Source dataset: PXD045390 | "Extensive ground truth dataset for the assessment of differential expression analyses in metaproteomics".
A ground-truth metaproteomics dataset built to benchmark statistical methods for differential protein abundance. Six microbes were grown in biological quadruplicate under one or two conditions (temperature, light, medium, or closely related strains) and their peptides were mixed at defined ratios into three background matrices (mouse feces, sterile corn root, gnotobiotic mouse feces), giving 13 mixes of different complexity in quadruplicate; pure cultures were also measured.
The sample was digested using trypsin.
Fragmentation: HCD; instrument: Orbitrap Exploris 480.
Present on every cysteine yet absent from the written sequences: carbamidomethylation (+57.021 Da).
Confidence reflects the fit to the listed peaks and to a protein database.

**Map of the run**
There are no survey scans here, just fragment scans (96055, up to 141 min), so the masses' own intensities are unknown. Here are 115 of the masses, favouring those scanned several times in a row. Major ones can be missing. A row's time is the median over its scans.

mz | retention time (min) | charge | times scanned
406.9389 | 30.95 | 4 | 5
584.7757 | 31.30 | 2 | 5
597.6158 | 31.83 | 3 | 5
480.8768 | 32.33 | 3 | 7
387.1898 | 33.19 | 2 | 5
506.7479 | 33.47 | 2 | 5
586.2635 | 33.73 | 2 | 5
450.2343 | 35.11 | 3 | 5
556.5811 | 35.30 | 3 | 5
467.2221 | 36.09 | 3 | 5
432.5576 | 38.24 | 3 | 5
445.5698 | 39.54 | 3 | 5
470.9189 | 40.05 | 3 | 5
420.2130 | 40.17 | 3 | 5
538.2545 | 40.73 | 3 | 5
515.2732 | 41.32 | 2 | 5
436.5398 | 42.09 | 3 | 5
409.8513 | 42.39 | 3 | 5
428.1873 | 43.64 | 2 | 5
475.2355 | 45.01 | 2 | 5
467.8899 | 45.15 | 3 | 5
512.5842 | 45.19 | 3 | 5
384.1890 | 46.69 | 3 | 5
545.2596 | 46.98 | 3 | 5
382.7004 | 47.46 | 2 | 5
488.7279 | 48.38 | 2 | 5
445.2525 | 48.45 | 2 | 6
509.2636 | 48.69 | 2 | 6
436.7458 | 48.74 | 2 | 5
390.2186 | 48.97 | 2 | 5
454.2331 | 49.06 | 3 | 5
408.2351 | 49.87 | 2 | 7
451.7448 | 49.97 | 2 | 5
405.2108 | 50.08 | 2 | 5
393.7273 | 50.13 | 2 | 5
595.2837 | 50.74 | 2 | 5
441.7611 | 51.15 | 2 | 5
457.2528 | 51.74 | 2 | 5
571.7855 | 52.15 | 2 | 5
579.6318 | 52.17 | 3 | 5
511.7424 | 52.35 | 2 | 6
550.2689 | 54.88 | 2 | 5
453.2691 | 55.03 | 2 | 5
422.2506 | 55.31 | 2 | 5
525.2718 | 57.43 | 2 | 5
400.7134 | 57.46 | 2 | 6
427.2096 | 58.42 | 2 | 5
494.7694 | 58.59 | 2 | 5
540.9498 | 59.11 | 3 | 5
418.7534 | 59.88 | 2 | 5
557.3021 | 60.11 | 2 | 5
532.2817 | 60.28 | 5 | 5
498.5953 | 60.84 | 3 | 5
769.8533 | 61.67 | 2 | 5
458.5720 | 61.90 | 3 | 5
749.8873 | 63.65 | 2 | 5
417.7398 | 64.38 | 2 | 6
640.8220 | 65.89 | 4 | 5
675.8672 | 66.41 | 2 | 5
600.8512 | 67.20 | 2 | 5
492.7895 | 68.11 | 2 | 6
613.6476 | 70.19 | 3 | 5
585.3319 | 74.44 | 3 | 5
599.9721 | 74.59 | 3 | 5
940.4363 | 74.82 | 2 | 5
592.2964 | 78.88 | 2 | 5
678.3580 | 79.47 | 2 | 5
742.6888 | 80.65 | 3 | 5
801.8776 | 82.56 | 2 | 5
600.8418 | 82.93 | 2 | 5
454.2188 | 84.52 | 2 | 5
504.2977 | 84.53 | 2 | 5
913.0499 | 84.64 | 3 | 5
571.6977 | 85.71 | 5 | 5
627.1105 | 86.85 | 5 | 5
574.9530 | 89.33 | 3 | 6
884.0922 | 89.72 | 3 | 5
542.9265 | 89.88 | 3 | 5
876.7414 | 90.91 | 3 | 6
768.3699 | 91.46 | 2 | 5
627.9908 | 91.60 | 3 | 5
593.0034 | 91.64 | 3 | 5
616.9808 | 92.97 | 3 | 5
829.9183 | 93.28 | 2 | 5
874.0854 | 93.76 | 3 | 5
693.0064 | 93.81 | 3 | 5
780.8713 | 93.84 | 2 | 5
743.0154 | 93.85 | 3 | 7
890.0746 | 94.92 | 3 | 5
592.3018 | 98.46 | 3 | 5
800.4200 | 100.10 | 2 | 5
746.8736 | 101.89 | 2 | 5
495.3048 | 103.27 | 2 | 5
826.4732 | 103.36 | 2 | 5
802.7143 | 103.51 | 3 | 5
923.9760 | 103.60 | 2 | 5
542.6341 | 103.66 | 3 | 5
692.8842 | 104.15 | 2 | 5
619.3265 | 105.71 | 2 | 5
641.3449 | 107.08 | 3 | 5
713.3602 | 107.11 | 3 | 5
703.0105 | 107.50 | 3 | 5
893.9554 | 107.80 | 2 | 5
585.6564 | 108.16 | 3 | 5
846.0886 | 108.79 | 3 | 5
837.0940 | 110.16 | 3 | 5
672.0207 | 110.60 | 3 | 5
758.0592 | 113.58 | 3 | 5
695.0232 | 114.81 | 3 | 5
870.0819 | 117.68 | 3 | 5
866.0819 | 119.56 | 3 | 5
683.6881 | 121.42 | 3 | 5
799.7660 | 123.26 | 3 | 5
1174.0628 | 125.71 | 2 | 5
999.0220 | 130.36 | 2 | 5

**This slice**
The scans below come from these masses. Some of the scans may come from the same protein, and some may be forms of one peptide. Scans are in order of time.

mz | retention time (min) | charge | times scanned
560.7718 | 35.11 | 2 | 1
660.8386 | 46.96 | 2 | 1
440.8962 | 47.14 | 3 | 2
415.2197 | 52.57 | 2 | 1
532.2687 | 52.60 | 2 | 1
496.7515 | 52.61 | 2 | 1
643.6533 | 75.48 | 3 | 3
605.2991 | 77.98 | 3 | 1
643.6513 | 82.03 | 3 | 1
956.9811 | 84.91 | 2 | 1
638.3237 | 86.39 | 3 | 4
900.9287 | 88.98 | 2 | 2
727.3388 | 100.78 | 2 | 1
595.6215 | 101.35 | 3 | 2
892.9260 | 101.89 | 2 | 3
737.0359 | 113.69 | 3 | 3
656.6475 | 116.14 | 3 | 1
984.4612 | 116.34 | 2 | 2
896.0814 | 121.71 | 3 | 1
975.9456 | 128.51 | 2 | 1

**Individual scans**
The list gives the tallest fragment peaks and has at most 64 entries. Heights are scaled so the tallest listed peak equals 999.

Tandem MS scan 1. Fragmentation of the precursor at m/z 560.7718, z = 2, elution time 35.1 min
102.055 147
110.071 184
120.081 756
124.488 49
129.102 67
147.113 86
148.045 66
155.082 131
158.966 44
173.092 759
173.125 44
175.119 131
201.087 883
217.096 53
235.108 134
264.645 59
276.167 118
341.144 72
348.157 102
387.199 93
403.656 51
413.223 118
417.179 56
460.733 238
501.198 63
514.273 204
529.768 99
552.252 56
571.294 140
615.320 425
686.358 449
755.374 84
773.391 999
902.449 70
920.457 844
Candidate peptides:
* AEFSATTHTR, very high, 99%
Protein: Peptidyl-prolyl cis-trans isomerase (RL2405, Q1MGM4, Rhizobium johnstonii)
Ions assigned:
* 102.055 = immonium E
* 110.071 = immonium H
* 120.081 = immonium F
* 173.092 = a2
* 175.119 = y1
* 201.087 = b2
* 217.096 = FS-H2O internal
* 235.108 = FS internal
* 276.167 = y2
* 348.157 = b3
* 387.199 = y7++
* 413.223 = y3
* 417.179 = b4-H2O
* 460.733 = y8++
* 514.273 = y4
* 615.320 = y5
* 686.358 = y6
* 755.374 = y7-H2O
* 773.391 = y7
* 902.449 = y8-H2O
* 920.457 = y8

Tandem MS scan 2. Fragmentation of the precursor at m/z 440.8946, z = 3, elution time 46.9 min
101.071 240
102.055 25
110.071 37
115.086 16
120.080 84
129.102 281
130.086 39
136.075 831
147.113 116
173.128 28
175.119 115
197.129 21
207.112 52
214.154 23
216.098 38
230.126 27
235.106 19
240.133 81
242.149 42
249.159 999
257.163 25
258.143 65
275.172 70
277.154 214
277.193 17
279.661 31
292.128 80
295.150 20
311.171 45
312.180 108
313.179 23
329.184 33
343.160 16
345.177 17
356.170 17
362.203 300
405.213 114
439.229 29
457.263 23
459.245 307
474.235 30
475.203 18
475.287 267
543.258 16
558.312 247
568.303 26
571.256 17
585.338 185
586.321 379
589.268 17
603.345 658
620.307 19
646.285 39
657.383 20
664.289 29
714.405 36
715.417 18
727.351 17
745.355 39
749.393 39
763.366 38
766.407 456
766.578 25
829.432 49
Candidate peptides:
* EKAYDGVVFHR, very high, 99%
Protein: Peptidyl-prolyl cis-trans isomerase (RL2405, Q1MGM4, Rhizobium johnstonii)
Ions assigned:
* 102.055 = a1
* 110.071 = immonium H
* 120.080 = immonium F
* 136.075 = immonium Y
* 175.119 = y1
* 230.126 = y3++
* 240.133 = b2-H2O
* 258.143 = b2
* 279.661 = y4++
* 295.150 = y2-NH3
* 311.171 = b3-H2O
* 312.180 = y2
* 329.184 = b3
* 459.245 = y3
* 474.235 = b4-H2O
* 558.312 = y4
* 589.268 = b5-H2O
* 646.285 = b6-H2O
* 657.383 = y5
* 664.289 = b6
* 714.405 = y6
* 745.355 = b7-H2O
* 763.366 = b7
* 829.432 = y7
Further peaks fit a co-eluting peptide: LYQLSQK, charge 2, m/z 440.25; its peaks: y1 147.113, y2 275.172, b2 277.154, y3 362.203, b3 405.213, y4 475.287, y5 603.345, y6 766.407

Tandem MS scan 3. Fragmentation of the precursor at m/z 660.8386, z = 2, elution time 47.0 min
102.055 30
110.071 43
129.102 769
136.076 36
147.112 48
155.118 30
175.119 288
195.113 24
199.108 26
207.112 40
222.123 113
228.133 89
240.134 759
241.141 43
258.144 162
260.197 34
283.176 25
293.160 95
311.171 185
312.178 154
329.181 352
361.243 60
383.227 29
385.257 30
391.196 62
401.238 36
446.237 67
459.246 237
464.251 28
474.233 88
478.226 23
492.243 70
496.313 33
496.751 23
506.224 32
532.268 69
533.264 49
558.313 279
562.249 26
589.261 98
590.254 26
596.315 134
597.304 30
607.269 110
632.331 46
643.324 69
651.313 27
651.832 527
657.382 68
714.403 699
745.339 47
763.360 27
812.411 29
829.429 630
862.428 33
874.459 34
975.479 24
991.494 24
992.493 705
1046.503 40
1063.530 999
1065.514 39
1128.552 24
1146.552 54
Same neutral mass as scan 2, at another charge and at about the same time. The peaks in common include scan 2's b7, y1, y2, y3, y4, y5, y6 and y7.
Candidate peptides:
* EKAYDGVVFHR, very high, 99%
Protein: Peptidyl-prolyl cis-trans isomerase (RL2405, Q1MGM4, Rhizobium johnstonii)
Ions assigned:
* 102.055 = a1
* 110.071 = immonium H
* 136.076 = immonium Y
* 175.119 = y1
* 240.134 = b2-H2O
* 258.144 = b2
* 311.171 = b3-H2O
* 312.178 = y2
* 329.181 = b3
* 459.246 = y3
* 464.251 = a4
* 474.233 = b4-H2O
* 478.226 = KAYD internal
* 492.243 = b4
* 496.751 = y8++
* 532.268 = y9++
* 558.313 = y4
* 589.261 = b5-H2O
* 596.315 = y10++
* 607.269 = b5
* 651.832 = precursor-H2O++
* 657.382 = y5
* 714.403 = y6
* 763.360 = b7
* 812.411 = y7-NH3
* 829.429 = y7
* 862.428 = b8
* 991.494 = b9-H2O
* 992.493 = y8
* 1046.503 = y9-NH3
* 1063.530 = y9
* 1128.552 = b10-H2O
* 1146.552 = b10

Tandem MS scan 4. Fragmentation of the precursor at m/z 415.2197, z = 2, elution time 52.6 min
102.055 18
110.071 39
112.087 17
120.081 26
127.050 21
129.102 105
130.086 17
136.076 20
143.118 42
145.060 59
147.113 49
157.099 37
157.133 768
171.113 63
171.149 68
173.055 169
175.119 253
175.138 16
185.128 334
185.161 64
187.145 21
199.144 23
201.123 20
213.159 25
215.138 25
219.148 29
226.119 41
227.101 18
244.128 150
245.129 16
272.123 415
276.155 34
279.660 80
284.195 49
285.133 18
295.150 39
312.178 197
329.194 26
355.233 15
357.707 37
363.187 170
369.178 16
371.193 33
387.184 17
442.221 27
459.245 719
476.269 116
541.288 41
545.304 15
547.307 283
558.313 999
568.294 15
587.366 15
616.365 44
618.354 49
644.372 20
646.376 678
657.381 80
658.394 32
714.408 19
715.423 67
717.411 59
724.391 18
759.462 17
Compared with scan 2, this peptide measures about 491.24 Da lighter. Shared peaks include that scan's y1, y2, y3, y4, y4++, y5 and y6. Moved by the same mass: that scan's b6 to 173.055 (b2 here), b7 to 272.123 (b3 here).
Candidate peptides:
* DGVVFHR, very high, 99%
Protein: Peptidyl-prolyl cis-trans isomerase (RL2405, Q1MGM4, Rhizobium johnstonii)
Ions assigned:
* 110.071 = immonium H
* 112.087 = immonium R-NH3
* 120.081 = immonium F
* 129.102 = GV-CO internal
* 145.060 = a2
* 157.099 = GV internal
* 171.149 = VV-CO internal
* 173.055 = b2
* 175.119 = y1
* 199.144 = VV internal
* 244.128 = a3
* 272.123 = b3
* 279.660 = y4++
* 285.133 = FH internal
* 295.150 = y2-NH3
* 312.178 = y2
* 329.194 = y5++
* 357.707 = y6++
* 371.193 = b4
* 442.221 = y3-NH3
* 459.245 = y3
* 541.288 = y4-NH3
* 558.313 = y4
* 657.381 = y5
* 714.408 = y6

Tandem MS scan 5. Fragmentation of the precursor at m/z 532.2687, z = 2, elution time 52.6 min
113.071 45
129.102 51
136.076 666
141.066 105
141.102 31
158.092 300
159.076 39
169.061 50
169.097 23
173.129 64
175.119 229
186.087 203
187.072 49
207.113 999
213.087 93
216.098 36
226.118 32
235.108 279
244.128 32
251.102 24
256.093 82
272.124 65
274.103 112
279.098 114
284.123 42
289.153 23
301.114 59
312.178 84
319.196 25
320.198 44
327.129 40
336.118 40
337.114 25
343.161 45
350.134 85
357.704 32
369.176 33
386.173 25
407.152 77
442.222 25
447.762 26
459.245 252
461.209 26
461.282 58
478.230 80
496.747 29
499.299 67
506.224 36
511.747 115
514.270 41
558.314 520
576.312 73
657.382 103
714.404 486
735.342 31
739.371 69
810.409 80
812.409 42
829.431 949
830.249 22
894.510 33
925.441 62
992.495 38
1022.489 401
Against scan 4, the neutral mass is about 234.10 Da heavier. The peaks in common include that scan's y1, y2, y3, y4, y5, y6 and y6++. Moved by the same mass: scan 4's b2 to 407.152 (b4 here), b3 to 506.224 (b5 here).
Candidate peptides:
* AYDGVVFHR, very high, 99%
Protein: Peptidyl-prolyl cis-trans isomerase (RL2405, Q1MGM4, Rhizobium johnstonii)
Ions assigned:
* 136.076 = immonium Y
* 158.092 = y1-NH3
* 175.119 = y1
* 207.113 = a2
* 235.108 = b2
* 251.102 = YD-CO internal
* 272.124 = DGV internal
* 279.098 = YD internal
* 312.178 = y2
* 336.118 = YDG internal
* 350.134 = b3
* 357.704 = y6++
* 407.152 = b4
* 442.222 = y3-NH3
* 459.245 = y3
* 478.230 = a5
* 496.747 = y8++
* 506.224 = b5
* 558.314 = y4
* 657.382 = y5
* 714.404 = y6
* 812.409 = y7-NH3
* 829.431 = y7
* 992.495 = y8
Further peaks fit a co-eluting peptide: NADASIPDAYDASKR, charge 3, m/z 531.92; its peaks: b2 186.087, b3 301.114, y4 461.282, y5 576.312, y6 739.371, y7 810.409, y8 925.441, y9 1022.489

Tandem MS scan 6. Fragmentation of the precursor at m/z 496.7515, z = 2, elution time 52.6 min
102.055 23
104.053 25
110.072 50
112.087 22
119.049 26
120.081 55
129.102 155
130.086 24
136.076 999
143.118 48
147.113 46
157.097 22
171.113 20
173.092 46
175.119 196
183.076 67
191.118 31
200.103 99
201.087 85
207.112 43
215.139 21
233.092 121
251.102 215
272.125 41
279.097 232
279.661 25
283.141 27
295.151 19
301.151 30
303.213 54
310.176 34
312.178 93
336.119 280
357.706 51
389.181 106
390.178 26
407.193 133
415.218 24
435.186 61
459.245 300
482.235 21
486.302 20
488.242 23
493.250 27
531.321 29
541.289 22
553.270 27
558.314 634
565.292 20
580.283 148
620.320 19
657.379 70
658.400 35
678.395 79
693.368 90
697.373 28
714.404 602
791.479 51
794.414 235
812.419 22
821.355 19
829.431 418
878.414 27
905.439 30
Relative to scan 5, this peptide measures about 71.03 Da lighter. Recurring here: that scan's y1, y2, y3, y4, y5, y6, y6++ and y7. Moved by the same mass: that scan's b3 to 279.097 (b2 here), b4 to 336.119 (b3 here), b5 to 435.186 (b4 here).
Candidate peptides:
* YDGVVFHR, very high, 99%
Protein: Peptidyl-prolyl cis-trans isomerase (RL2405, Q1MGM4, Rhizobium johnstonii)
Ions assigned:
* 110.072 = immonium H
* 112.087 = immonium R-NH3
* 120.081 = immonium F
* 129.102 = GV-CO internal
* 136.076 = immonium Y
* 157.097 = GV internal
* 175.119 = y1
* 251.102 = a2
* 272.125 = DGV internal
* 279.097 = b2
* 279.661 = y4++
* 295.151 = y2-NH3
* 312.178 = y2
* 336.119 = b3
* 357.706 = y6++
* 407.193 = a4
* 415.218 = y7++
* 435.186 = b4
* 459.245 = y3
* 488.242 = precursor-NH3++
* 541.289 = y4-NH3
* 558.314 = y4
* 657.379 = y5
* 697.373 = y6-NH3
* 714.404 = y6
* 829.431 = y7

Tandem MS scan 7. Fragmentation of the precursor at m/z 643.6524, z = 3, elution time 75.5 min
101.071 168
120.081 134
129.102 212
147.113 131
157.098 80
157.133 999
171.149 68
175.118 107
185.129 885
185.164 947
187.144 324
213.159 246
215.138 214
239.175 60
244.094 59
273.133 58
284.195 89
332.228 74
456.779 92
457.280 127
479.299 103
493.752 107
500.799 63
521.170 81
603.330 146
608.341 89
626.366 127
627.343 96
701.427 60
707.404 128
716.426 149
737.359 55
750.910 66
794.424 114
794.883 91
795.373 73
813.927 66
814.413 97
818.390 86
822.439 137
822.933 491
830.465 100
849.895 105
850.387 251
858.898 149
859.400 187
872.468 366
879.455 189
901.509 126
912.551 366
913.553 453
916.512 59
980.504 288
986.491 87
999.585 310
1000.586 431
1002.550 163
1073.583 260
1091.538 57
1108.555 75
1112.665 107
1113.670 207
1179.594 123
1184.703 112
Candidate peptides:
* VIQDFM[+15.9949]AQTGDVEFGKK, very high, 99%
Protein: Peptidyl-prolyl cis-trans isomerase (RL2405, Q1MGM4, Rhizobium johnstonii)
Ions assigned:
* 101.071 = immonium Q
* 120.081 = immonium F
* 129.102 = y1-H2O
* 147.113 = y1
* 185.164 = a2
* 213.159 = b2
* 332.228 = y3
* 479.299 = y4
* 608.341 = y5
* 707.404 = y6
* 737.359 = y13++
* 794.883 = y14++
* 822.439 = y7
* 849.895 = y15-H2O++
* 850.387 = y15-NH3++
* 858.898 = y15++
* 859.400 = y15++ isotope
* 879.455 = y8
* 980.504 = y9
* 986.491 = b9-CH4SO
* 1091.538 = y10-NH3
* 1108.555 = y10
* 1179.594 = y11
Further peaks fit a co-eluting peptide: ALVGSSNDALSPVIEQAKK, charge 3, m/z 643.02; its peaks: b2 185.129, b3 284.195, y6 716.426, y8 912.551, y9 999.585, y10 1112.665

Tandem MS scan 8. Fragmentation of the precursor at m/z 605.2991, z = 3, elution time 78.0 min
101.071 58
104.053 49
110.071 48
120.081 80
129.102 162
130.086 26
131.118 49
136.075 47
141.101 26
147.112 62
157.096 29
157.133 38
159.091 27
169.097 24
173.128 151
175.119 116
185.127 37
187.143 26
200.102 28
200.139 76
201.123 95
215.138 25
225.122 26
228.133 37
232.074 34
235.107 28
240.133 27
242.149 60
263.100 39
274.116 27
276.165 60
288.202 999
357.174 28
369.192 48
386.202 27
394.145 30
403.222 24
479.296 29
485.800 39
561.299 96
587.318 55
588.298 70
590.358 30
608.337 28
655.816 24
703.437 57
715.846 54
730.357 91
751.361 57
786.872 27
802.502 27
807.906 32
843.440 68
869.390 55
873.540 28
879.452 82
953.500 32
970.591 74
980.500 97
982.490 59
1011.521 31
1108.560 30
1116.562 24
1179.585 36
Relative to scan 7, the neutral mass is about 115.06 Da lighter. The peaks in common include scan 7's y1, y4, y5, y8, y9, y10 and y11.
Candidate peptides:
* IQDFMAQTGDVEFGKK, very high, 99%
Protein: Peptidyl-prolyl cis-trans isomerase (RL2405, Q1MGM4, Rhizobium johnstonii)
Ions assigned:
* 101.071 = immonium Q
* 104.053 = immonium M
* 120.081 = immonium F
* 129.102 = y1-H2O
* 130.086 = y1-NH3
* 147.112 = y1
* 225.122 = b2-NH3
* 242.149 = b2
* 357.174 = b3
* 479.296 = y4
* 608.337 = y5
* 655.816 = y12++
* 786.872 = y14++
* 879.452 = y8
* 980.500 = y9
* 1108.560 = y10
* 1179.585 = y11

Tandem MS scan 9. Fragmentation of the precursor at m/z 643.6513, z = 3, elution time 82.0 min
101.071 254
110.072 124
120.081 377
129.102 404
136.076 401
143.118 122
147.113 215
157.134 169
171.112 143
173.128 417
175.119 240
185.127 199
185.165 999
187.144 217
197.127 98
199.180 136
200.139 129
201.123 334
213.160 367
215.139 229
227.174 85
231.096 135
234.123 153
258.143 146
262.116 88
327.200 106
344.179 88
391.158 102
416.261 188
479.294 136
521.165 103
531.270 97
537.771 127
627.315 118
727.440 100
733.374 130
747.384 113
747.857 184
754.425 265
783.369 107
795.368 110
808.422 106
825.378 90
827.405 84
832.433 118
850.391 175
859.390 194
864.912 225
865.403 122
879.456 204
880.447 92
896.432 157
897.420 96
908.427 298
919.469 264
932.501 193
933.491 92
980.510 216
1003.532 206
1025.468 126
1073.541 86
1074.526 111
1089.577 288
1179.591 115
The same precursor as scan 7, but 7 min later. Shared peaks include that scan's b2, y1, y4, y8, y9 and y11.
Candidate peptides:
* VIQDFM[+15.9949]AQTGDVEFGKK, high, 90%
Protein: Peptidyl-prolyl cis-trans isomerase (RL2405, Q1MGM4, Rhizobium johnstonii)
Ions assigned:
* 101.071 = immonium Q
* 120.081 = immonium F
* 129.102 = y1-H2O
* 147.113 = y1
* 185.165 = a2
* 213.160 = b2
* 391.158 = QDF internal
* 479.294 = y4
* 850.391 = y15-NH3++
* 879.456 = y8
* 980.510 = y9
* 1179.591 = y11

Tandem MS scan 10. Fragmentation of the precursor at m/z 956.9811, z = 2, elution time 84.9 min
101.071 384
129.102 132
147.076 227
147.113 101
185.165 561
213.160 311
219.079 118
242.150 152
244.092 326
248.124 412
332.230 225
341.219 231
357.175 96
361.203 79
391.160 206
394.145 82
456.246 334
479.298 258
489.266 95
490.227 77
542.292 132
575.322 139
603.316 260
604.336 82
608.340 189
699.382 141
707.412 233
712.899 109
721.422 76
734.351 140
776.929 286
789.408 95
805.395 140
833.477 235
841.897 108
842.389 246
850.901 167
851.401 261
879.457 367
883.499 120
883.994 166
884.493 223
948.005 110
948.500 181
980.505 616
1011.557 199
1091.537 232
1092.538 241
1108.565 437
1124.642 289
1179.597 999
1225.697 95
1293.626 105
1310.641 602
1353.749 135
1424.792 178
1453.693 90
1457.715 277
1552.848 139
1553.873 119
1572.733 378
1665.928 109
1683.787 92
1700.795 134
Compared with scan 9, the neutral mass is about 15.98 Da lighter. Shared peaks include that scan's b2, y1, y4, y8, y9 and y11.
Candidate peptides:
* VIQDFMAQTGDVEFGKK, very high, 99%
Protein: Peptidyl-prolyl cis-trans isomerase (RL2405, Q1MGM4, Rhizobium johnstonii)
Ions assigned:
* 101.071 = immonium Q
* 129.102 = y1-H2O
* 147.113 = y1
* 185.165 = a2
* 213.160 = b2
* 242.150 = IQ internal
* 244.092 = QD internal
* 332.230 = y3
* 341.219 = b3
* 357.175 = IQD internal
* 391.160 = QDF internal
* 394.145 = DFM internal
* 456.246 = b4
* 479.298 = y4
* 575.322 = a5
* 603.316 = b5
* 608.340 = y5
* 707.412 = y6
* 734.351 = b6
* 805.395 = b7
* 841.897 = y15-H2O++
* 842.389 = y15-NH3++
* 850.901 = y15++
* 851.401 = y15++ isotope
* 879.457 = y8
* 980.505 = y9
* 1108.565 = y10
* 1179.597 = y11
* 1293.626 = y12-NH3
* 1310.641 = y12
* 1457.715 = y13
* 1572.733 = y14
* 1700.795 = y15
Further peaks fit a co-eluting peptide: KRLDADLAQITQAQITQ, charge 2, m/z 957.04; its peaks: y1 147.076, y2 248.124, y4 489.266, b6 699.382, y7 789.408, b8 883.499, b9 1011.557, b10 1124.642, b11 1225.697, b12 1353.749, b13 1424.792, b14 1552.848, b15 1665.928

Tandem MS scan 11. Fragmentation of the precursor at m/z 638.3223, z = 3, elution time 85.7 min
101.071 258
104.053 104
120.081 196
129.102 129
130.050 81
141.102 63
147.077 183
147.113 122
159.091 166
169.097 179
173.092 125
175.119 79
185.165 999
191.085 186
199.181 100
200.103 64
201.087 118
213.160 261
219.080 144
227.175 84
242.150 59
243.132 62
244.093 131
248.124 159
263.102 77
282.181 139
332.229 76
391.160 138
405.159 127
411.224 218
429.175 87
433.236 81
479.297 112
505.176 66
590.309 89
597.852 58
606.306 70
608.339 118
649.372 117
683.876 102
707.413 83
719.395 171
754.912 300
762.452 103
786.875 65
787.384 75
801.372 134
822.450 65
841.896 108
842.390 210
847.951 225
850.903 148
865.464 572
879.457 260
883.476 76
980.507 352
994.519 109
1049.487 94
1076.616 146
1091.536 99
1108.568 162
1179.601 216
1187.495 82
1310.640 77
The same neutral mass as scan 10, in a different charge state. Shared peaks include that scan's y5, y6, y8, y9, y10, y11, y12 and y15++.
Candidate peptides:
* VIQDFMAQTGDVEFGKK, very high, 99%
Protein: Peptidyl-prolyl cis-trans isomerase (RL2405, Q1MGM4, Rhizobium johnstonii)
Ions assigned:
* 101.071 = immonium Q
* 104.053 = immonium M
* 120.081 = immonium F
* 129.102 = y1-H2O
* 147.113 = y1
* 185.165 = a2
* 200.103 = AQ internal
* 213.160 = b2
* 242.150 = IQ internal
* 244.093 = QD internal
* 263.102 = DF internal
* 332.229 = y3
* 391.160 = QDF internal
* 479.297 = y4
* 590.309 = y11++
* 608.339 = y5
* 707.413 = y6
* 786.875 = y14++
* 787.384 = b7-H2O
* 841.896 = y15-H2O++
* 842.390 = y15-NH3++
* 850.903 = y15++
* 879.457 = y8
* 980.507 = y9
* 1091.536 = b10
* 1108.568 = y10
* 1179.601 = y11
* 1310.640 = y12

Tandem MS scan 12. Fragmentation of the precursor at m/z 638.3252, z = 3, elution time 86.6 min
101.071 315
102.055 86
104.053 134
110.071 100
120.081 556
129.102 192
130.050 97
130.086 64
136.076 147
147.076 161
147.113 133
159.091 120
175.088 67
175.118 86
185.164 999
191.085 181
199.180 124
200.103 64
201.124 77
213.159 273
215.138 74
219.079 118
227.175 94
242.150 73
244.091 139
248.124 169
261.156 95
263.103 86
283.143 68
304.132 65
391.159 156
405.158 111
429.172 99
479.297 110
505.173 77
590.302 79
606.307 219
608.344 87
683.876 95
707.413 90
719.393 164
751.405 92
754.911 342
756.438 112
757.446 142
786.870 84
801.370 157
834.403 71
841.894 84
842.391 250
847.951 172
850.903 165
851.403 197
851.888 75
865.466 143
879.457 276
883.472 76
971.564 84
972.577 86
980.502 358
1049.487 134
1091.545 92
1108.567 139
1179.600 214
Same neutral mass as scan 10, in a different charge state, but 2 min later. The peaks in common include scan 10's y4, y5, y6, y8, y9, y10, y11 and y15++.
Candidate peptides:
* VIQDFMAQTGDVEFGKK, high, 90%
Protein: Peptidyl-prolyl cis-trans isomerase (RL2405, Q1MGM4, Rhizobium johnstonii)
Ions assigned:
* 101.071 = immonium Q
* 102.055 = immonium E
* 104.053 = immonium M
* 120.081 = immonium F
* 129.102 = y1-H2O
* 130.086 = y1-NH3
* 147.113 = y1
* 185.164 = a2
* 200.103 = AQ internal
* 213.159 = b2
* 242.150 = IQ internal
* 244.091 = QD internal
* 263.103 = DF internal
* 391.159 = QDF internal
* 479.297 = y4
* 590.302 = y11++
* 608.344 = y5
* 707.413 = y6
* 786.870 = y14++
* 841.894 = y15-H2O++
* 842.391 = y15-NH3++
* 850.903 = y15++
* 851.403 = y15++ isotope
* 879.457 = y8
* 980.502 = y9
* 1091.545 = y10-NH3
* 1108.567 = y10
* 1179.600 = y11

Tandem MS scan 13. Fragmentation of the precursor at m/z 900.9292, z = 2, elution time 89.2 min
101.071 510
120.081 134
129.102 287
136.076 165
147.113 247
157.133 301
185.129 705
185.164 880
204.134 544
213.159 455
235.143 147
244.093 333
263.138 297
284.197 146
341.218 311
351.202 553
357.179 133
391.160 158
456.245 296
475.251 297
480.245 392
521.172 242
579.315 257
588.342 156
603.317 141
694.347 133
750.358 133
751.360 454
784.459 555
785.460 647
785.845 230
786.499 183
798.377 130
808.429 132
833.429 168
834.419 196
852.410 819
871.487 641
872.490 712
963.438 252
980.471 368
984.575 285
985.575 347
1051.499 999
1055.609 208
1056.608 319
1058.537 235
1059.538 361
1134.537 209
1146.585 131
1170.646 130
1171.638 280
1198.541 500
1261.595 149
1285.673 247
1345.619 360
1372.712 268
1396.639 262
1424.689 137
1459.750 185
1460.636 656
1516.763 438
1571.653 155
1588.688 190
Relative to scan 9, this peptide measures about 128.09 Da lighter. The peaks in common include that scan's b2 and y1. Moved by the same mass: scan 9's y4 to 351.202 (y3 here), y8 to 751.360 (y7 here), y9 to 852.410 (y8 here), y11 to 1051.499 (y10 here).
Candidate peptides:
* VIQDFM[+15.9949]AQTGDVEFGK, very high, 99%
Protein: Peptidyl-prolyl cis-trans isomerase (RL2405, Q1MGM4, Rhizobium johnstonii)
Ions assigned:
* 101.071 = immonium Q
* 120.081 = immonium F
* 129.102 = y1-H2O
* 147.113 = y1
* 185.164 = a2
* 204.134 = y2
* 213.159 = b2
* 244.093 = QD internal
* 341.218 = b3
* 351.202 = y3
* 357.179 = IQD internal
* 391.160 = QDF internal
* 456.245 = b4
* 480.245 = y4
* 579.315 = y5
* 603.317 = b5
* 694.347 = y6
* 750.358 = b6
* 751.360 = y7
* 785.845 = y14-H2O++
* 852.410 = y8
* 963.438 = y9-NH3
* 980.471 = y9
* 1051.499 = y10
* 1134.537 = y11-CH4SO
* 1198.541 = y11
* 1345.619 = y12
* 1396.639 = y13-CH4SO
* 1460.636 = y13
* 1571.653 = y14-NH3
* 1588.688 = y14
Further peaks fit a co-eluting peptide: ALVGSSNDALSPVIEQAK, charge 2, m/z 899.98; its peaks: b2 185.129, b3 284.197, y4 475.251, y7 784.459, y8 871.487, y9 984.575, y10 1055.609

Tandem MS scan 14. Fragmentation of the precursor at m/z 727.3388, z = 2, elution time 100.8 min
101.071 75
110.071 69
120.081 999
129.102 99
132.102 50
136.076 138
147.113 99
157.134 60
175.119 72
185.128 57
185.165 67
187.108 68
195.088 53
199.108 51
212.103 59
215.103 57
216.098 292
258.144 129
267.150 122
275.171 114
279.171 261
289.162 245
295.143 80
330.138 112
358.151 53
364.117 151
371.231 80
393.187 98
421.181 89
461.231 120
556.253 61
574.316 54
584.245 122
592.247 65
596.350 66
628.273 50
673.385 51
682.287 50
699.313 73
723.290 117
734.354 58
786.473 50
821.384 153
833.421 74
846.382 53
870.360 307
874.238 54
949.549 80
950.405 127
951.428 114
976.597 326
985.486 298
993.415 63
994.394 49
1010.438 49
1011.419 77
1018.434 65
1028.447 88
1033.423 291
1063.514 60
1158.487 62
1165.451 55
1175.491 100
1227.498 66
Candidate peptides:
* SQNPNSANSQFFI, very high, 99%
Protein: Peptidyl-prolyl cis-trans isomerase (RL2405, Q1MGM4, Rhizobium johnstonii)
Ions assigned:
* 101.071 = immonium Q
* 120.081 = immonium F
* 132.102 = y1
* 216.098 = b2
* 279.171 = y2
* 330.138 = b3
* 628.273 = b6
* 682.287 = b7-NH3
* 699.313 = b7
* 1010.438 = b10-H2O
* 1011.419 = b10-NH3
* 1028.447 = b10
* 1158.487 = b11-NH3
* 1175.491 = b11

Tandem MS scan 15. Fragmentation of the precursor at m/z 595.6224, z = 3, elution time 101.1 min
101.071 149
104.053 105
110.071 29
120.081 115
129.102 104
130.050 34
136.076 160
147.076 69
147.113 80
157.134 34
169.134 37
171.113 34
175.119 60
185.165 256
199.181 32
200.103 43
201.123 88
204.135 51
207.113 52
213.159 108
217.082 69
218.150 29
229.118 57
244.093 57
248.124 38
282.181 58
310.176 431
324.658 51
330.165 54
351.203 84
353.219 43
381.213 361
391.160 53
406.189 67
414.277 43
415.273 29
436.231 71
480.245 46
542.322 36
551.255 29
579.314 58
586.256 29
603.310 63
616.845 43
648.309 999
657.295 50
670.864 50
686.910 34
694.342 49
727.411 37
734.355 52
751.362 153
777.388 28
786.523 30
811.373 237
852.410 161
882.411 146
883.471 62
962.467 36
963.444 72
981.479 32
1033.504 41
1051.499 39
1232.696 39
Against scan 13, the neutral mass is about 16.00 Da lighter. Shared peaks include scan 13's y2, y3, y4, y5, y6, y7, y8 and y10. Moved by the same mass: scan 13's b6 to 734.355.
Candidate peptides:
* VIQDFMAQTGDVEFGK, very high, 99%
Protein: Peptidyl-prolyl cis-trans isomerase (RL2405, Q1MGM4, Rhizobium johnstonii)
Ions assigned:
* 101.071 = immonium Q
* 104.053 = immonium M
* 120.081 = immonium F
* 129.102 = y1-H2O
* 147.113 = y1
* 185.165 = a2
* 204.135 = y2
* 213.159 = b2
* 351.203 = y3
* 391.160 = QDF internal
* 480.245 = y4
* 579.314 = y5
* 603.310 = b5
* 694.342 = y6
* 734.355 = b6
* 751.362 = y7
* 852.410 = y8
* 962.467 = y9-H2O
* 963.444 = y9-NH3
* 1033.504 = y10-H2O
* 1051.499 = y10

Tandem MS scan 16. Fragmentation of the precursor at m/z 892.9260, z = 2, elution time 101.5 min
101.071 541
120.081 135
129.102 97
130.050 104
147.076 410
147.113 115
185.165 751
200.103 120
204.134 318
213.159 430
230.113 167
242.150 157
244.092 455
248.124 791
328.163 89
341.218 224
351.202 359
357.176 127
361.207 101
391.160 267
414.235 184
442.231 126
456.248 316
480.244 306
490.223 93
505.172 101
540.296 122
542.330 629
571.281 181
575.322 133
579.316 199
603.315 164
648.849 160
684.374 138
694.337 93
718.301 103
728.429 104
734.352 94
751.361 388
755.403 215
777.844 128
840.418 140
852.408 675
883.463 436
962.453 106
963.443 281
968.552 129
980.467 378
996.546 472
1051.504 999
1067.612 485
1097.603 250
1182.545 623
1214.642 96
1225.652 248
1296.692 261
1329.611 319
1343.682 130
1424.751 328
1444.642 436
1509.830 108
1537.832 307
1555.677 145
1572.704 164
The same neutral mass as scan 15, in a different charge state and at about the same time. Recurring here: that scan's y2, y3, y4, y5, y6, y7, y8 and y10.
Candidate peptides:
* VIQDFMAQTGDVEFGK, very high, 99%
Protein: Peptidyl-prolyl cis-trans isomerase (RL2405, Q1MGM4, Rhizobium johnstonii)
Ions assigned:
* 101.071 = immonium Q
* 120.081 = immonium F
* 129.102 = y1-H2O
* 147.113 = y1
* 185.165 = a2
* 200.103 = AQ internal
* 204.134 = y2
* 213.159 = b2
* 230.113 = QT internal
* 242.150 = IQ internal
* 244.092 = QD internal
* 341.218 = b3
* 351.202 = y3
* 357.176 = IQD internal
* 391.160 = QDF internal
* 456.248 = b4
* 480.244 = y4
* 575.322 = a5
* 579.316 = y5
* 603.315 = b5
* 694.337 = y6
* 734.352 = b6
* 751.361 = y7
* 777.844 = y14-H2O++
* 852.408 = y8
* 962.453 = y9-H2O
* 963.443 = y9-NH3
* 980.467 = y9
* 1051.504 = y10
* 1182.545 = y11
* 1329.611 = y12
* 1444.642 = y13
* 1555.677 = y14-NH3
* 1572.704 = y14
Further peaks fit a co-eluting peptide: RLDADLAQITQAQITQ, charge 2, m/z 892.98; its peaks: y1 147.076, y2 248.124, y3 361.207, b5 571.281, b7 755.403, b8 883.463, b9 996.546, b11 1225.652, b12 1296.692, b13 1424.751, b14 1537.832

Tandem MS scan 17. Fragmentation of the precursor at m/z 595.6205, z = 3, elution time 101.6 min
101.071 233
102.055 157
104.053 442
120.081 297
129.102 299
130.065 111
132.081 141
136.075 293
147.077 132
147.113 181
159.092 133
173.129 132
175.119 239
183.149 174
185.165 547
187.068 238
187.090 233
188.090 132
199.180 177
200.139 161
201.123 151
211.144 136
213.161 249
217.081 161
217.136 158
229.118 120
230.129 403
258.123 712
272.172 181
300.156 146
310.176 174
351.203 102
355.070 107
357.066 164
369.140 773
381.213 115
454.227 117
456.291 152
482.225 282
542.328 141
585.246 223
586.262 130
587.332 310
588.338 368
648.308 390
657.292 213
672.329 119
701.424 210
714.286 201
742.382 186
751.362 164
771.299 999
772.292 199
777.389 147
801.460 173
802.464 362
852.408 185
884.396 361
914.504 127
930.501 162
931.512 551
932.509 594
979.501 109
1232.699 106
The same neutral mass as scan 16, at another charge and at about the same time. Recurring here: that scan's b2, y1, y3, y7 and y8.
Candidate peptides:
* VIQDFMAQTGDVEFGK, high, 90%
Protein: Peptidyl-prolyl cis-trans isomerase (RL2405, Q1MGM4, Rhizobium johnstonii)
Ions assigned:
* 101.071 = immonium Q
* 102.055 = immonium E
* 104.053 = immonium M
* 120.081 = immonium F
* 129.102 = y1-H2O
* 147.113 = y1
* 185.165 = a2
* 213.161 = b2
* 351.203 = y3
* 482.225 = y9-NH3++
* 751.362 = y7
* 852.408 = y8

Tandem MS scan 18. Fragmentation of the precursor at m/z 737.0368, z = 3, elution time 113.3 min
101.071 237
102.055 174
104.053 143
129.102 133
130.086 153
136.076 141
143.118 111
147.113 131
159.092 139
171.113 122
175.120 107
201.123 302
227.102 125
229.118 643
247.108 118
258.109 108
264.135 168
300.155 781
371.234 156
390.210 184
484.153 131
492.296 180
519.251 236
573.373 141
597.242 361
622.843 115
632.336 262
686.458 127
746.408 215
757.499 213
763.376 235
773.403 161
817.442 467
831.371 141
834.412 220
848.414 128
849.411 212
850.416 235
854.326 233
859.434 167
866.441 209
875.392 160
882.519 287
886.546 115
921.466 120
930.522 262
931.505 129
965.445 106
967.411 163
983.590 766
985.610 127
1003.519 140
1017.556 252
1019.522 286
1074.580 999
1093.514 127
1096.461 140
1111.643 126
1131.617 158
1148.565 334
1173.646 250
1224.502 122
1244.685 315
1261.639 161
Candidate peptides:
* QYSVWGQVIEGMDNVDKIK, high, 90%
Protein: Peptidyl-prolyl cis-trans isomerase (RL2405, Q1MGM4, Rhizobium johnstonii)
Ions assigned:
* 101.071 = a1
* 102.055 = immonium E
* 104.053 = immonium M
* 129.102 = y1-H2O
* 130.086 = y1-NH3
* 136.076 = immonium Y
* 147.113 = y1
* 159.092 = immonium W
* 264.135 = a2
* 773.403 = y14++
* 866.441 = y15++
* 1019.522 = y9
* 1148.565 = y10
* 1261.639 = y11
Further peaks fit a co-eluting peptide: M[+15.9949]KDLNAADIEGAMAMIEGSAR, charge 3, m/z 737.35; its peaks: y1 175.120, y4 390.210, y5 519.251, y6 632.336, y7 763.376, y8 834.412, b8 875.392, y11 1093.514

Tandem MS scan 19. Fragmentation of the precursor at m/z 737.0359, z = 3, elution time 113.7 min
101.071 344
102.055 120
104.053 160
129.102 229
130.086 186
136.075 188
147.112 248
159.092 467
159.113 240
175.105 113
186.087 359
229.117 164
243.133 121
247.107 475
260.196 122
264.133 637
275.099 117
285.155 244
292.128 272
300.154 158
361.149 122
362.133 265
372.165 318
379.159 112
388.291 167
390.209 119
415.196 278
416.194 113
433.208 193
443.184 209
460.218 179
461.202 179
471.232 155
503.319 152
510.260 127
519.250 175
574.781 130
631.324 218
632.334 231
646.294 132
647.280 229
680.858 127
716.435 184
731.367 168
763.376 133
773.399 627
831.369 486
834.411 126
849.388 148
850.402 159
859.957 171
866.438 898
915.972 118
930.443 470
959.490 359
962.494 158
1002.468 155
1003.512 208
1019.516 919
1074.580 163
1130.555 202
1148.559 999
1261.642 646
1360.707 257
The same precursor as scan 18 and at about the same time. Recurring here: that scan's y1, y9, y10, y11, y14++ and y15++.
Candidate peptides:
* QYSVWGQVIEGMDNVDKIK, very high, 99%
Protein: Peptidyl-prolyl cis-trans isomerase (RL2405, Q1MGM4, Rhizobium johnstonii)
Ions assigned:
* 101.071 = a1
* 102.055 = immonium E
* 104.053 = immonium M
* 129.102 = y1-H2O
* 130.086 = y1-NH3
* 136.075 = immonium Y
* 147.112 = y1
* 159.092 = immonium W
* 186.087 = GQ internal
* 243.133 = IE internal
* 260.196 = y2
* 264.133 = a2
* 275.099 = b2-NH3
* 285.155 = GQV internal
* 292.128 = b2
* 300.154 = IEG internal
* 361.149 = b3-H2O
* 362.133 = b3-NH3
* 372.165 = WGQ internal
* 379.159 = b3
* 388.291 = y3
* 460.218 = b4-H2O
* 461.202 = b4-NH3
* 471.232 = VWGQ internal
* 503.319 = y4
* 510.260 = y9++
* 574.781 = y10++
* 631.324 = y11++
* 646.294 = b5-H2O
* 647.280 = b5-NH3
* 680.858 = y12++
* 716.435 = y6
* 773.399 = y14++
* 831.369 = b7-H2O
* 849.388 = b7
* 866.438 = y15++
* 915.972 = y16++
* 930.443 = b8-H2O
* 959.490 = y17++
* 962.494 = y8
* 1019.516 = y9
* 1130.555 = y10-H2O
* 1148.559 = y10
* 1261.642 = y11
* 1360.707 = y12
Further peaks fit a co-eluting peptide: M[+15.9949]KDLNAADIEGAMAMIEGSAR, charge 3, m/z 737.35; its peaks: y4 390.209, y5 519.250, y6 632.334, y7 763.376, y8 834.411

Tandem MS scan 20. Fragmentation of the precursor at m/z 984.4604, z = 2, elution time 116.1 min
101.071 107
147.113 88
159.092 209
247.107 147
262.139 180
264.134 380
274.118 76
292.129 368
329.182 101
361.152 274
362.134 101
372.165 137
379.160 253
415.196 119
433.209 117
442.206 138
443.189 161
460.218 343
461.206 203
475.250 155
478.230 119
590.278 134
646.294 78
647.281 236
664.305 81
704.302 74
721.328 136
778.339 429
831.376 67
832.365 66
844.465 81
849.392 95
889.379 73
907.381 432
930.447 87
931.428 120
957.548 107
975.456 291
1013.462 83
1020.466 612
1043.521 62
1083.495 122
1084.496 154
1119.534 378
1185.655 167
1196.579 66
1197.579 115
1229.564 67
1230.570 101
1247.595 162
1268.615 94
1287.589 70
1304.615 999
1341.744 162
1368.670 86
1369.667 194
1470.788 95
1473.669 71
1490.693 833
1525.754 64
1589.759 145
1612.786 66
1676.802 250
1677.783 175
Relative to scan 19, the neutral mass is about 241.18 Da lighter. Recurring here: that scan's b2, b3, b7 and y1. Shifted by that mass: that scan's y4 to 262.139 (y2 here), y6 to 475.250 (y4 here), y9 to 778.339 (y7 here), y10 to 907.381 (y8 here), y11 to 1020.466 (y9 here).
Candidate peptides:
* QYSVWGQVIEGMDNVDK, very high, 99%
Protein: Peptidyl-prolyl cis-trans isomerase (RL2405, Q1MGM4, Rhizobium johnstonii)
Ions assigned:
* 101.071 = a1
* 147.113 = y1
* 159.092 = immonium W
* 262.139 = y2
* 264.134 = a2
* 274.118 = b2-H2O
* 292.129 = b2
* 361.152 = b3-H2O
* 362.134 = b3-NH3
* 372.165 = WGQ internal
* 379.160 = b3
* 460.218 = b4-H2O
* 461.206 = b4-NH3
* 475.250 = y4
* 478.230 = b4
* 590.278 = y5
* 646.294 = b5-H2O
* 647.281 = b5-NH3
* 664.305 = b5
* 704.302 = b6-NH3
* 721.328 = b6
* 778.339 = y7
* 831.376 = b7-H2O
* 832.365 = b7-NH3
* 849.392 = b7
* 889.379 = y8-H2O
* 907.381 = y8
* 930.447 = b8-H2O
* 931.428 = b8-NH3
* 975.456 = precursor-H2O++
* 1020.466 = y9
* 1043.521 = b9-H2O
* 1119.534 = y10
* 1230.570 = b11-NH3
* 1247.595 = b11
* 1287.589 = y12-NH3
* 1304.615 = y12
* 1473.669 = y13-NH3
* 1490.693 = y13
* 1589.759 = y14
* 1676.802 = y15

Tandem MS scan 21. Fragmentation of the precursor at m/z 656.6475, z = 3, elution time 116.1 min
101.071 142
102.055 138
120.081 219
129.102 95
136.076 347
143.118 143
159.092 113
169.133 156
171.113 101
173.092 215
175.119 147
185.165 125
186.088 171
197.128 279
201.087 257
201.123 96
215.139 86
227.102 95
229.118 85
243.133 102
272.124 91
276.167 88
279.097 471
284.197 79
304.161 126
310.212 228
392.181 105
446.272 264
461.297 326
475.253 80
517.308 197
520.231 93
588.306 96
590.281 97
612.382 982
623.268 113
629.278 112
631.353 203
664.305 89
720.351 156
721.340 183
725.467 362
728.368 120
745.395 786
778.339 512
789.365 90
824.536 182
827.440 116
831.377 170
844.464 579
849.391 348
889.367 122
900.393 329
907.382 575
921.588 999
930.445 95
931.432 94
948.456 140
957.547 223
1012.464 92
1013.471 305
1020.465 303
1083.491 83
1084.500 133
The same neutral mass as scan 20, in a different charge state and at about the same time. The peaks in common include scan 20's b5, b6, b7, y4, y5, y7, y8 and y9.
Candidate peptides:
* QYSVWGQVIEGMDNVDK, very high, 99%
Protein: Peptidyl-prolyl cis-trans isomerase (RL2405, Q1MGM4, Rhizobium johnstonii)
Ions assigned:
* 101.071 = a1
* 102.055 = immonium E
* 129.102 = y1-H2O
* 136.076 = immonium Y
* 159.092 = immonium W
* 475.253 = y4
* 590.281 = y5
* 664.305 = b5
* 721.340 = b6
* 778.339 = y7
* 831.377 = b7-H2O
* 849.391 = b7
* 889.367 = y8-H2O
* 907.382 = y8
* 930.445 = b8-H2O
* 931.432 = b8-NH3
* 948.456 = b8
* 1020.465 = y9
Further peaks fit a co-eluting peptide: AEADLEGVDILVNNAGITR, charge 3, m/z 657.35; its peaks: y1 175.119, b2 201.087, b3 272.124, y2 276.167, y4 446.272, y5 517.308, b6 629.278, y6 631.353, y7 745.395, y8 844.464, b9 900.393, y9 957.547

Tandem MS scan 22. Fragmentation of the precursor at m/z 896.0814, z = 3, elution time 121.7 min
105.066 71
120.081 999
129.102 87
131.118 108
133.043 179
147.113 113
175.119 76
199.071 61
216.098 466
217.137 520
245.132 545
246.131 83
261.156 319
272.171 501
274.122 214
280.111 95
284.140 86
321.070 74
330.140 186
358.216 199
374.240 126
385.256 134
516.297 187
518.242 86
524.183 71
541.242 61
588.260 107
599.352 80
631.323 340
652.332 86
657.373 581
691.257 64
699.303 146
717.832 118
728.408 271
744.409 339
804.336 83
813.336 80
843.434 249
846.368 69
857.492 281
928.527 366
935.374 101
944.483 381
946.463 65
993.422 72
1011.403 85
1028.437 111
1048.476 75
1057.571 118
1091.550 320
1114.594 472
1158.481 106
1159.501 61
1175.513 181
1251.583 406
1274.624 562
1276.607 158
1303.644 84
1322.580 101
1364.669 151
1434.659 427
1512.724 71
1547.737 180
Relative to scan 14, this peptide measures about 1232.56 Da heavier. The peaks in common include that scan's b2, b3, b7, b10 and b11. Moved by the same mass: that scan's y1 to 1364.669 (y11 here).
Candidate peptides:
* SQNPNSANSQFFICFTDAPWLNK, very high, 99%
Protein: Peptidyl-prolyl cis-trans isomerase (RL2405, Q1MGM4, Rhizobium johnstonii)
Ions assigned:
* 120.081 = immonium F
* 129.102 = y1-H2O
* 133.043 = immonium C(cam)
* 147.113 = y1
* 199.071 = b2-NH3
* 216.098 = b2
* 261.156 = y2
* 274.122 = IC internal
* 284.140 = PW internal
* 330.140 = b3
* 374.240 = y3
* 524.183 = CFTD internal
* 541.242 = b5
* 657.373 = y5
* 699.303 = b7
* 728.408 = y6
* 843.434 = y7
* 944.483 = y8
* 1011.403 = b10-NH3
* 1028.437 = b10
* 1091.550 = y9
* 1158.481 = b11-NH3
* 1175.513 = b11
* 1251.583 = y10
* 1322.580 = b12
* 1364.669 = y11
Further peaks fit a co-eluting peptide: MILCCGEALIDMLPR, charge 2, m/z 896.43; its peaks: y1 175.119, b2 245.132, y2 272.171, b3 358.216, y3 385.256, y4 516.297, y5 631.323, y6 744.409, y7 857.492, y8 928.527, b8 935.374, y9 1057.571, y10 1114.594, y11 1274.624, y12 1434.659, y13 1547.737

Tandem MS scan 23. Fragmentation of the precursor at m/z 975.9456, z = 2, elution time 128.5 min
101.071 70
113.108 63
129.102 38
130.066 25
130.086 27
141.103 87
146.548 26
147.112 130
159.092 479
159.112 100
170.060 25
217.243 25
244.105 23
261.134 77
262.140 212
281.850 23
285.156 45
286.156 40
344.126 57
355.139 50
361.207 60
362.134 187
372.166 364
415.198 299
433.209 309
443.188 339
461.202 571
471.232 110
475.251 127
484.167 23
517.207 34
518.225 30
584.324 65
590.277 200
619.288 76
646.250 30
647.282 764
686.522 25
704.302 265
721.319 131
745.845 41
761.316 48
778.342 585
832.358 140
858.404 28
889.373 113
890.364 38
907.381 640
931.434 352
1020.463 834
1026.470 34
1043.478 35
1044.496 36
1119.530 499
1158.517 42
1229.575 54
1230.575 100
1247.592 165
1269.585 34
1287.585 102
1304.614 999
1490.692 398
Compared with scan 20, this peptide measures about 17.03 Da lighter. The peaks in common include scan 20's y4, y5, y7, y8, y9, y10, y12 and y13. Moved by the same mass: scan 20's b3 to 362.134, b4 to 461.202, b5 to 647.282, b6 to 704.302, b7 to 832.358.
Candidate peptides:
* [-17.0265]-QYSVWGQVIEGMDNVDK, very high, 99%
Protein: Peptidyl-prolyl cis-trans isomerase (RL2405, Q1MGM4, Rhizobium johnstonii)
Ions assigned:
* 101.071 = immonium Q
* 129.102 = y1-H2O
* 130.086 = y1-NH3
* 147.112 = y1
* 159.092 = immonium W
* 244.105 = WG internal
* 262.140 = y2
* 285.156 = GQV internal
* 286.156 = VW internal
* 344.126 = b3-H2O
* 361.207 = y3
* 362.134 = b3
* 372.166 = WGQ internal
* 433.209 = a4
* 443.188 = b4-H2O
* 461.202 = b4
* 471.232 = VWGQ internal
* 475.251 = y4
* 590.277 = y5
* 619.288 = a5
* 647.282 = b5
* 704.302 = b6
* 721.319 = y6
* 745.845 = y13++
* 761.316 = y7-NH3
* 778.342 = y7
* 832.358 = b7
* 889.373 = y8-H2O
* 907.381 = y8
* 931.434 = b8
* 1020.463 = y9
* 1119.530 = y10
* 1229.575 = y11-H2O
* 1230.575 = b11
* 1247.592 = y11
* 1287.585 = y12-NH3
* 1304.614 = y12
* 1490.692 = y13

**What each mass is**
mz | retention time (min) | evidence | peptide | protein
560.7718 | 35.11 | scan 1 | AEFSATTHTR | Peptidyl-prolyl cis-trans isomerase (Q1MGM4)
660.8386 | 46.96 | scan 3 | EKAYDGVVFHR | Peptidyl-prolyl cis-trans isomerase (Q1MGM4)
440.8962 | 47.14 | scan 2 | EKAYDGVVFHR | Peptidyl-prolyl cis-trans isomerase (Q1MGM4)
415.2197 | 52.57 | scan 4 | DGVVFHR | Peptidyl-prolyl cis-trans isomerase (Q1MGM4)
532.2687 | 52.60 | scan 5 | AYDGVVFHR | Peptidyl-prolyl cis-trans isomerase (Q1MGM4)
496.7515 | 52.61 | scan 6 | YDGVVFHR | Peptidyl-prolyl cis-trans isomerase (Q1MGM4)
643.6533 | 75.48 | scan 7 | VIQDFM[+15.9949]AQTGDVEFGKK | Peptidyl-prolyl cis-trans isomerase (Q1MGM4)
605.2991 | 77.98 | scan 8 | IQDFMAQTGDVEFGKK | Peptidyl-prolyl cis-trans isomerase (Q1MGM4)
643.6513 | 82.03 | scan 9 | VIQDFM[+15.9949]AQTGDVEFGKK | Peptidyl-prolyl cis-trans isomerase (Q1MGM4)
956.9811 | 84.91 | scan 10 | VIQDFMAQTGDVEFGKK | Peptidyl-prolyl cis-trans isomerase (Q1MGM4)
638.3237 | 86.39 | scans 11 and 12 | VIQDFMAQTGDVEFGKK | Peptidyl-prolyl cis-trans isomerase (Q1MGM4)
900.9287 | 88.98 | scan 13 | VIQDFM[+15.9949]AQTGDVEFGK | Peptidyl-prolyl cis-trans isomerase (Q1MGM4)
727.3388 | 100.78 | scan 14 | SQNPNSANSQFFI | Peptidyl-prolyl cis-trans isomerase (Q1MGM4)
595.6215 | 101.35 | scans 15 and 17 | VIQDFMAQTGDVEFGK | Peptidyl-prolyl cis-trans isomerase (Q1MGM4)
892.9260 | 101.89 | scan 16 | VIQDFMAQTGDVEFGK | Peptidyl-prolyl cis-trans isomerase (Q1MGM4)
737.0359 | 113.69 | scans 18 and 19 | QYSVWGQVIEGMDNVDKIK | Peptidyl-prolyl cis-trans isomerase (Q1MGM4)
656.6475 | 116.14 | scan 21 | QYSVWGQVIEGMDNVDK | Peptidyl-prolyl cis-trans isomerase (Q1MGM4)
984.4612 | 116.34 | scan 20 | QYSVWGQVIEGMDNVDK | Peptidyl-prolyl cis-trans isomerase (Q1MGM4)
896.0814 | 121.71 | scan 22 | SQNPNSANSQFFICFTDAPWLNK | Peptidyl-prolyl cis-trans isomerase (Q1MGM4)
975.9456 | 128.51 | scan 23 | [-17.0265]-QYSVWGQVIEGMDNVDK | Peptidyl-prolyl cis-trans isomerase (Q1MGM4)

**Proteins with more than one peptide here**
- Scans 1, 2, 3, 4, 5, 6, 7, 8, 9, 10, 11, 12, 13, 14, 15, 16, 17, 18, 19, 20, 21, 22 and 23: 12 peptides of Peptidyl-prolyl cis-trans isomerase (RL2405, Q1MGM4, Rhizobium johnstonii). These scans cover residues 42-69, 91-100 and 108-149 of its 169 residues.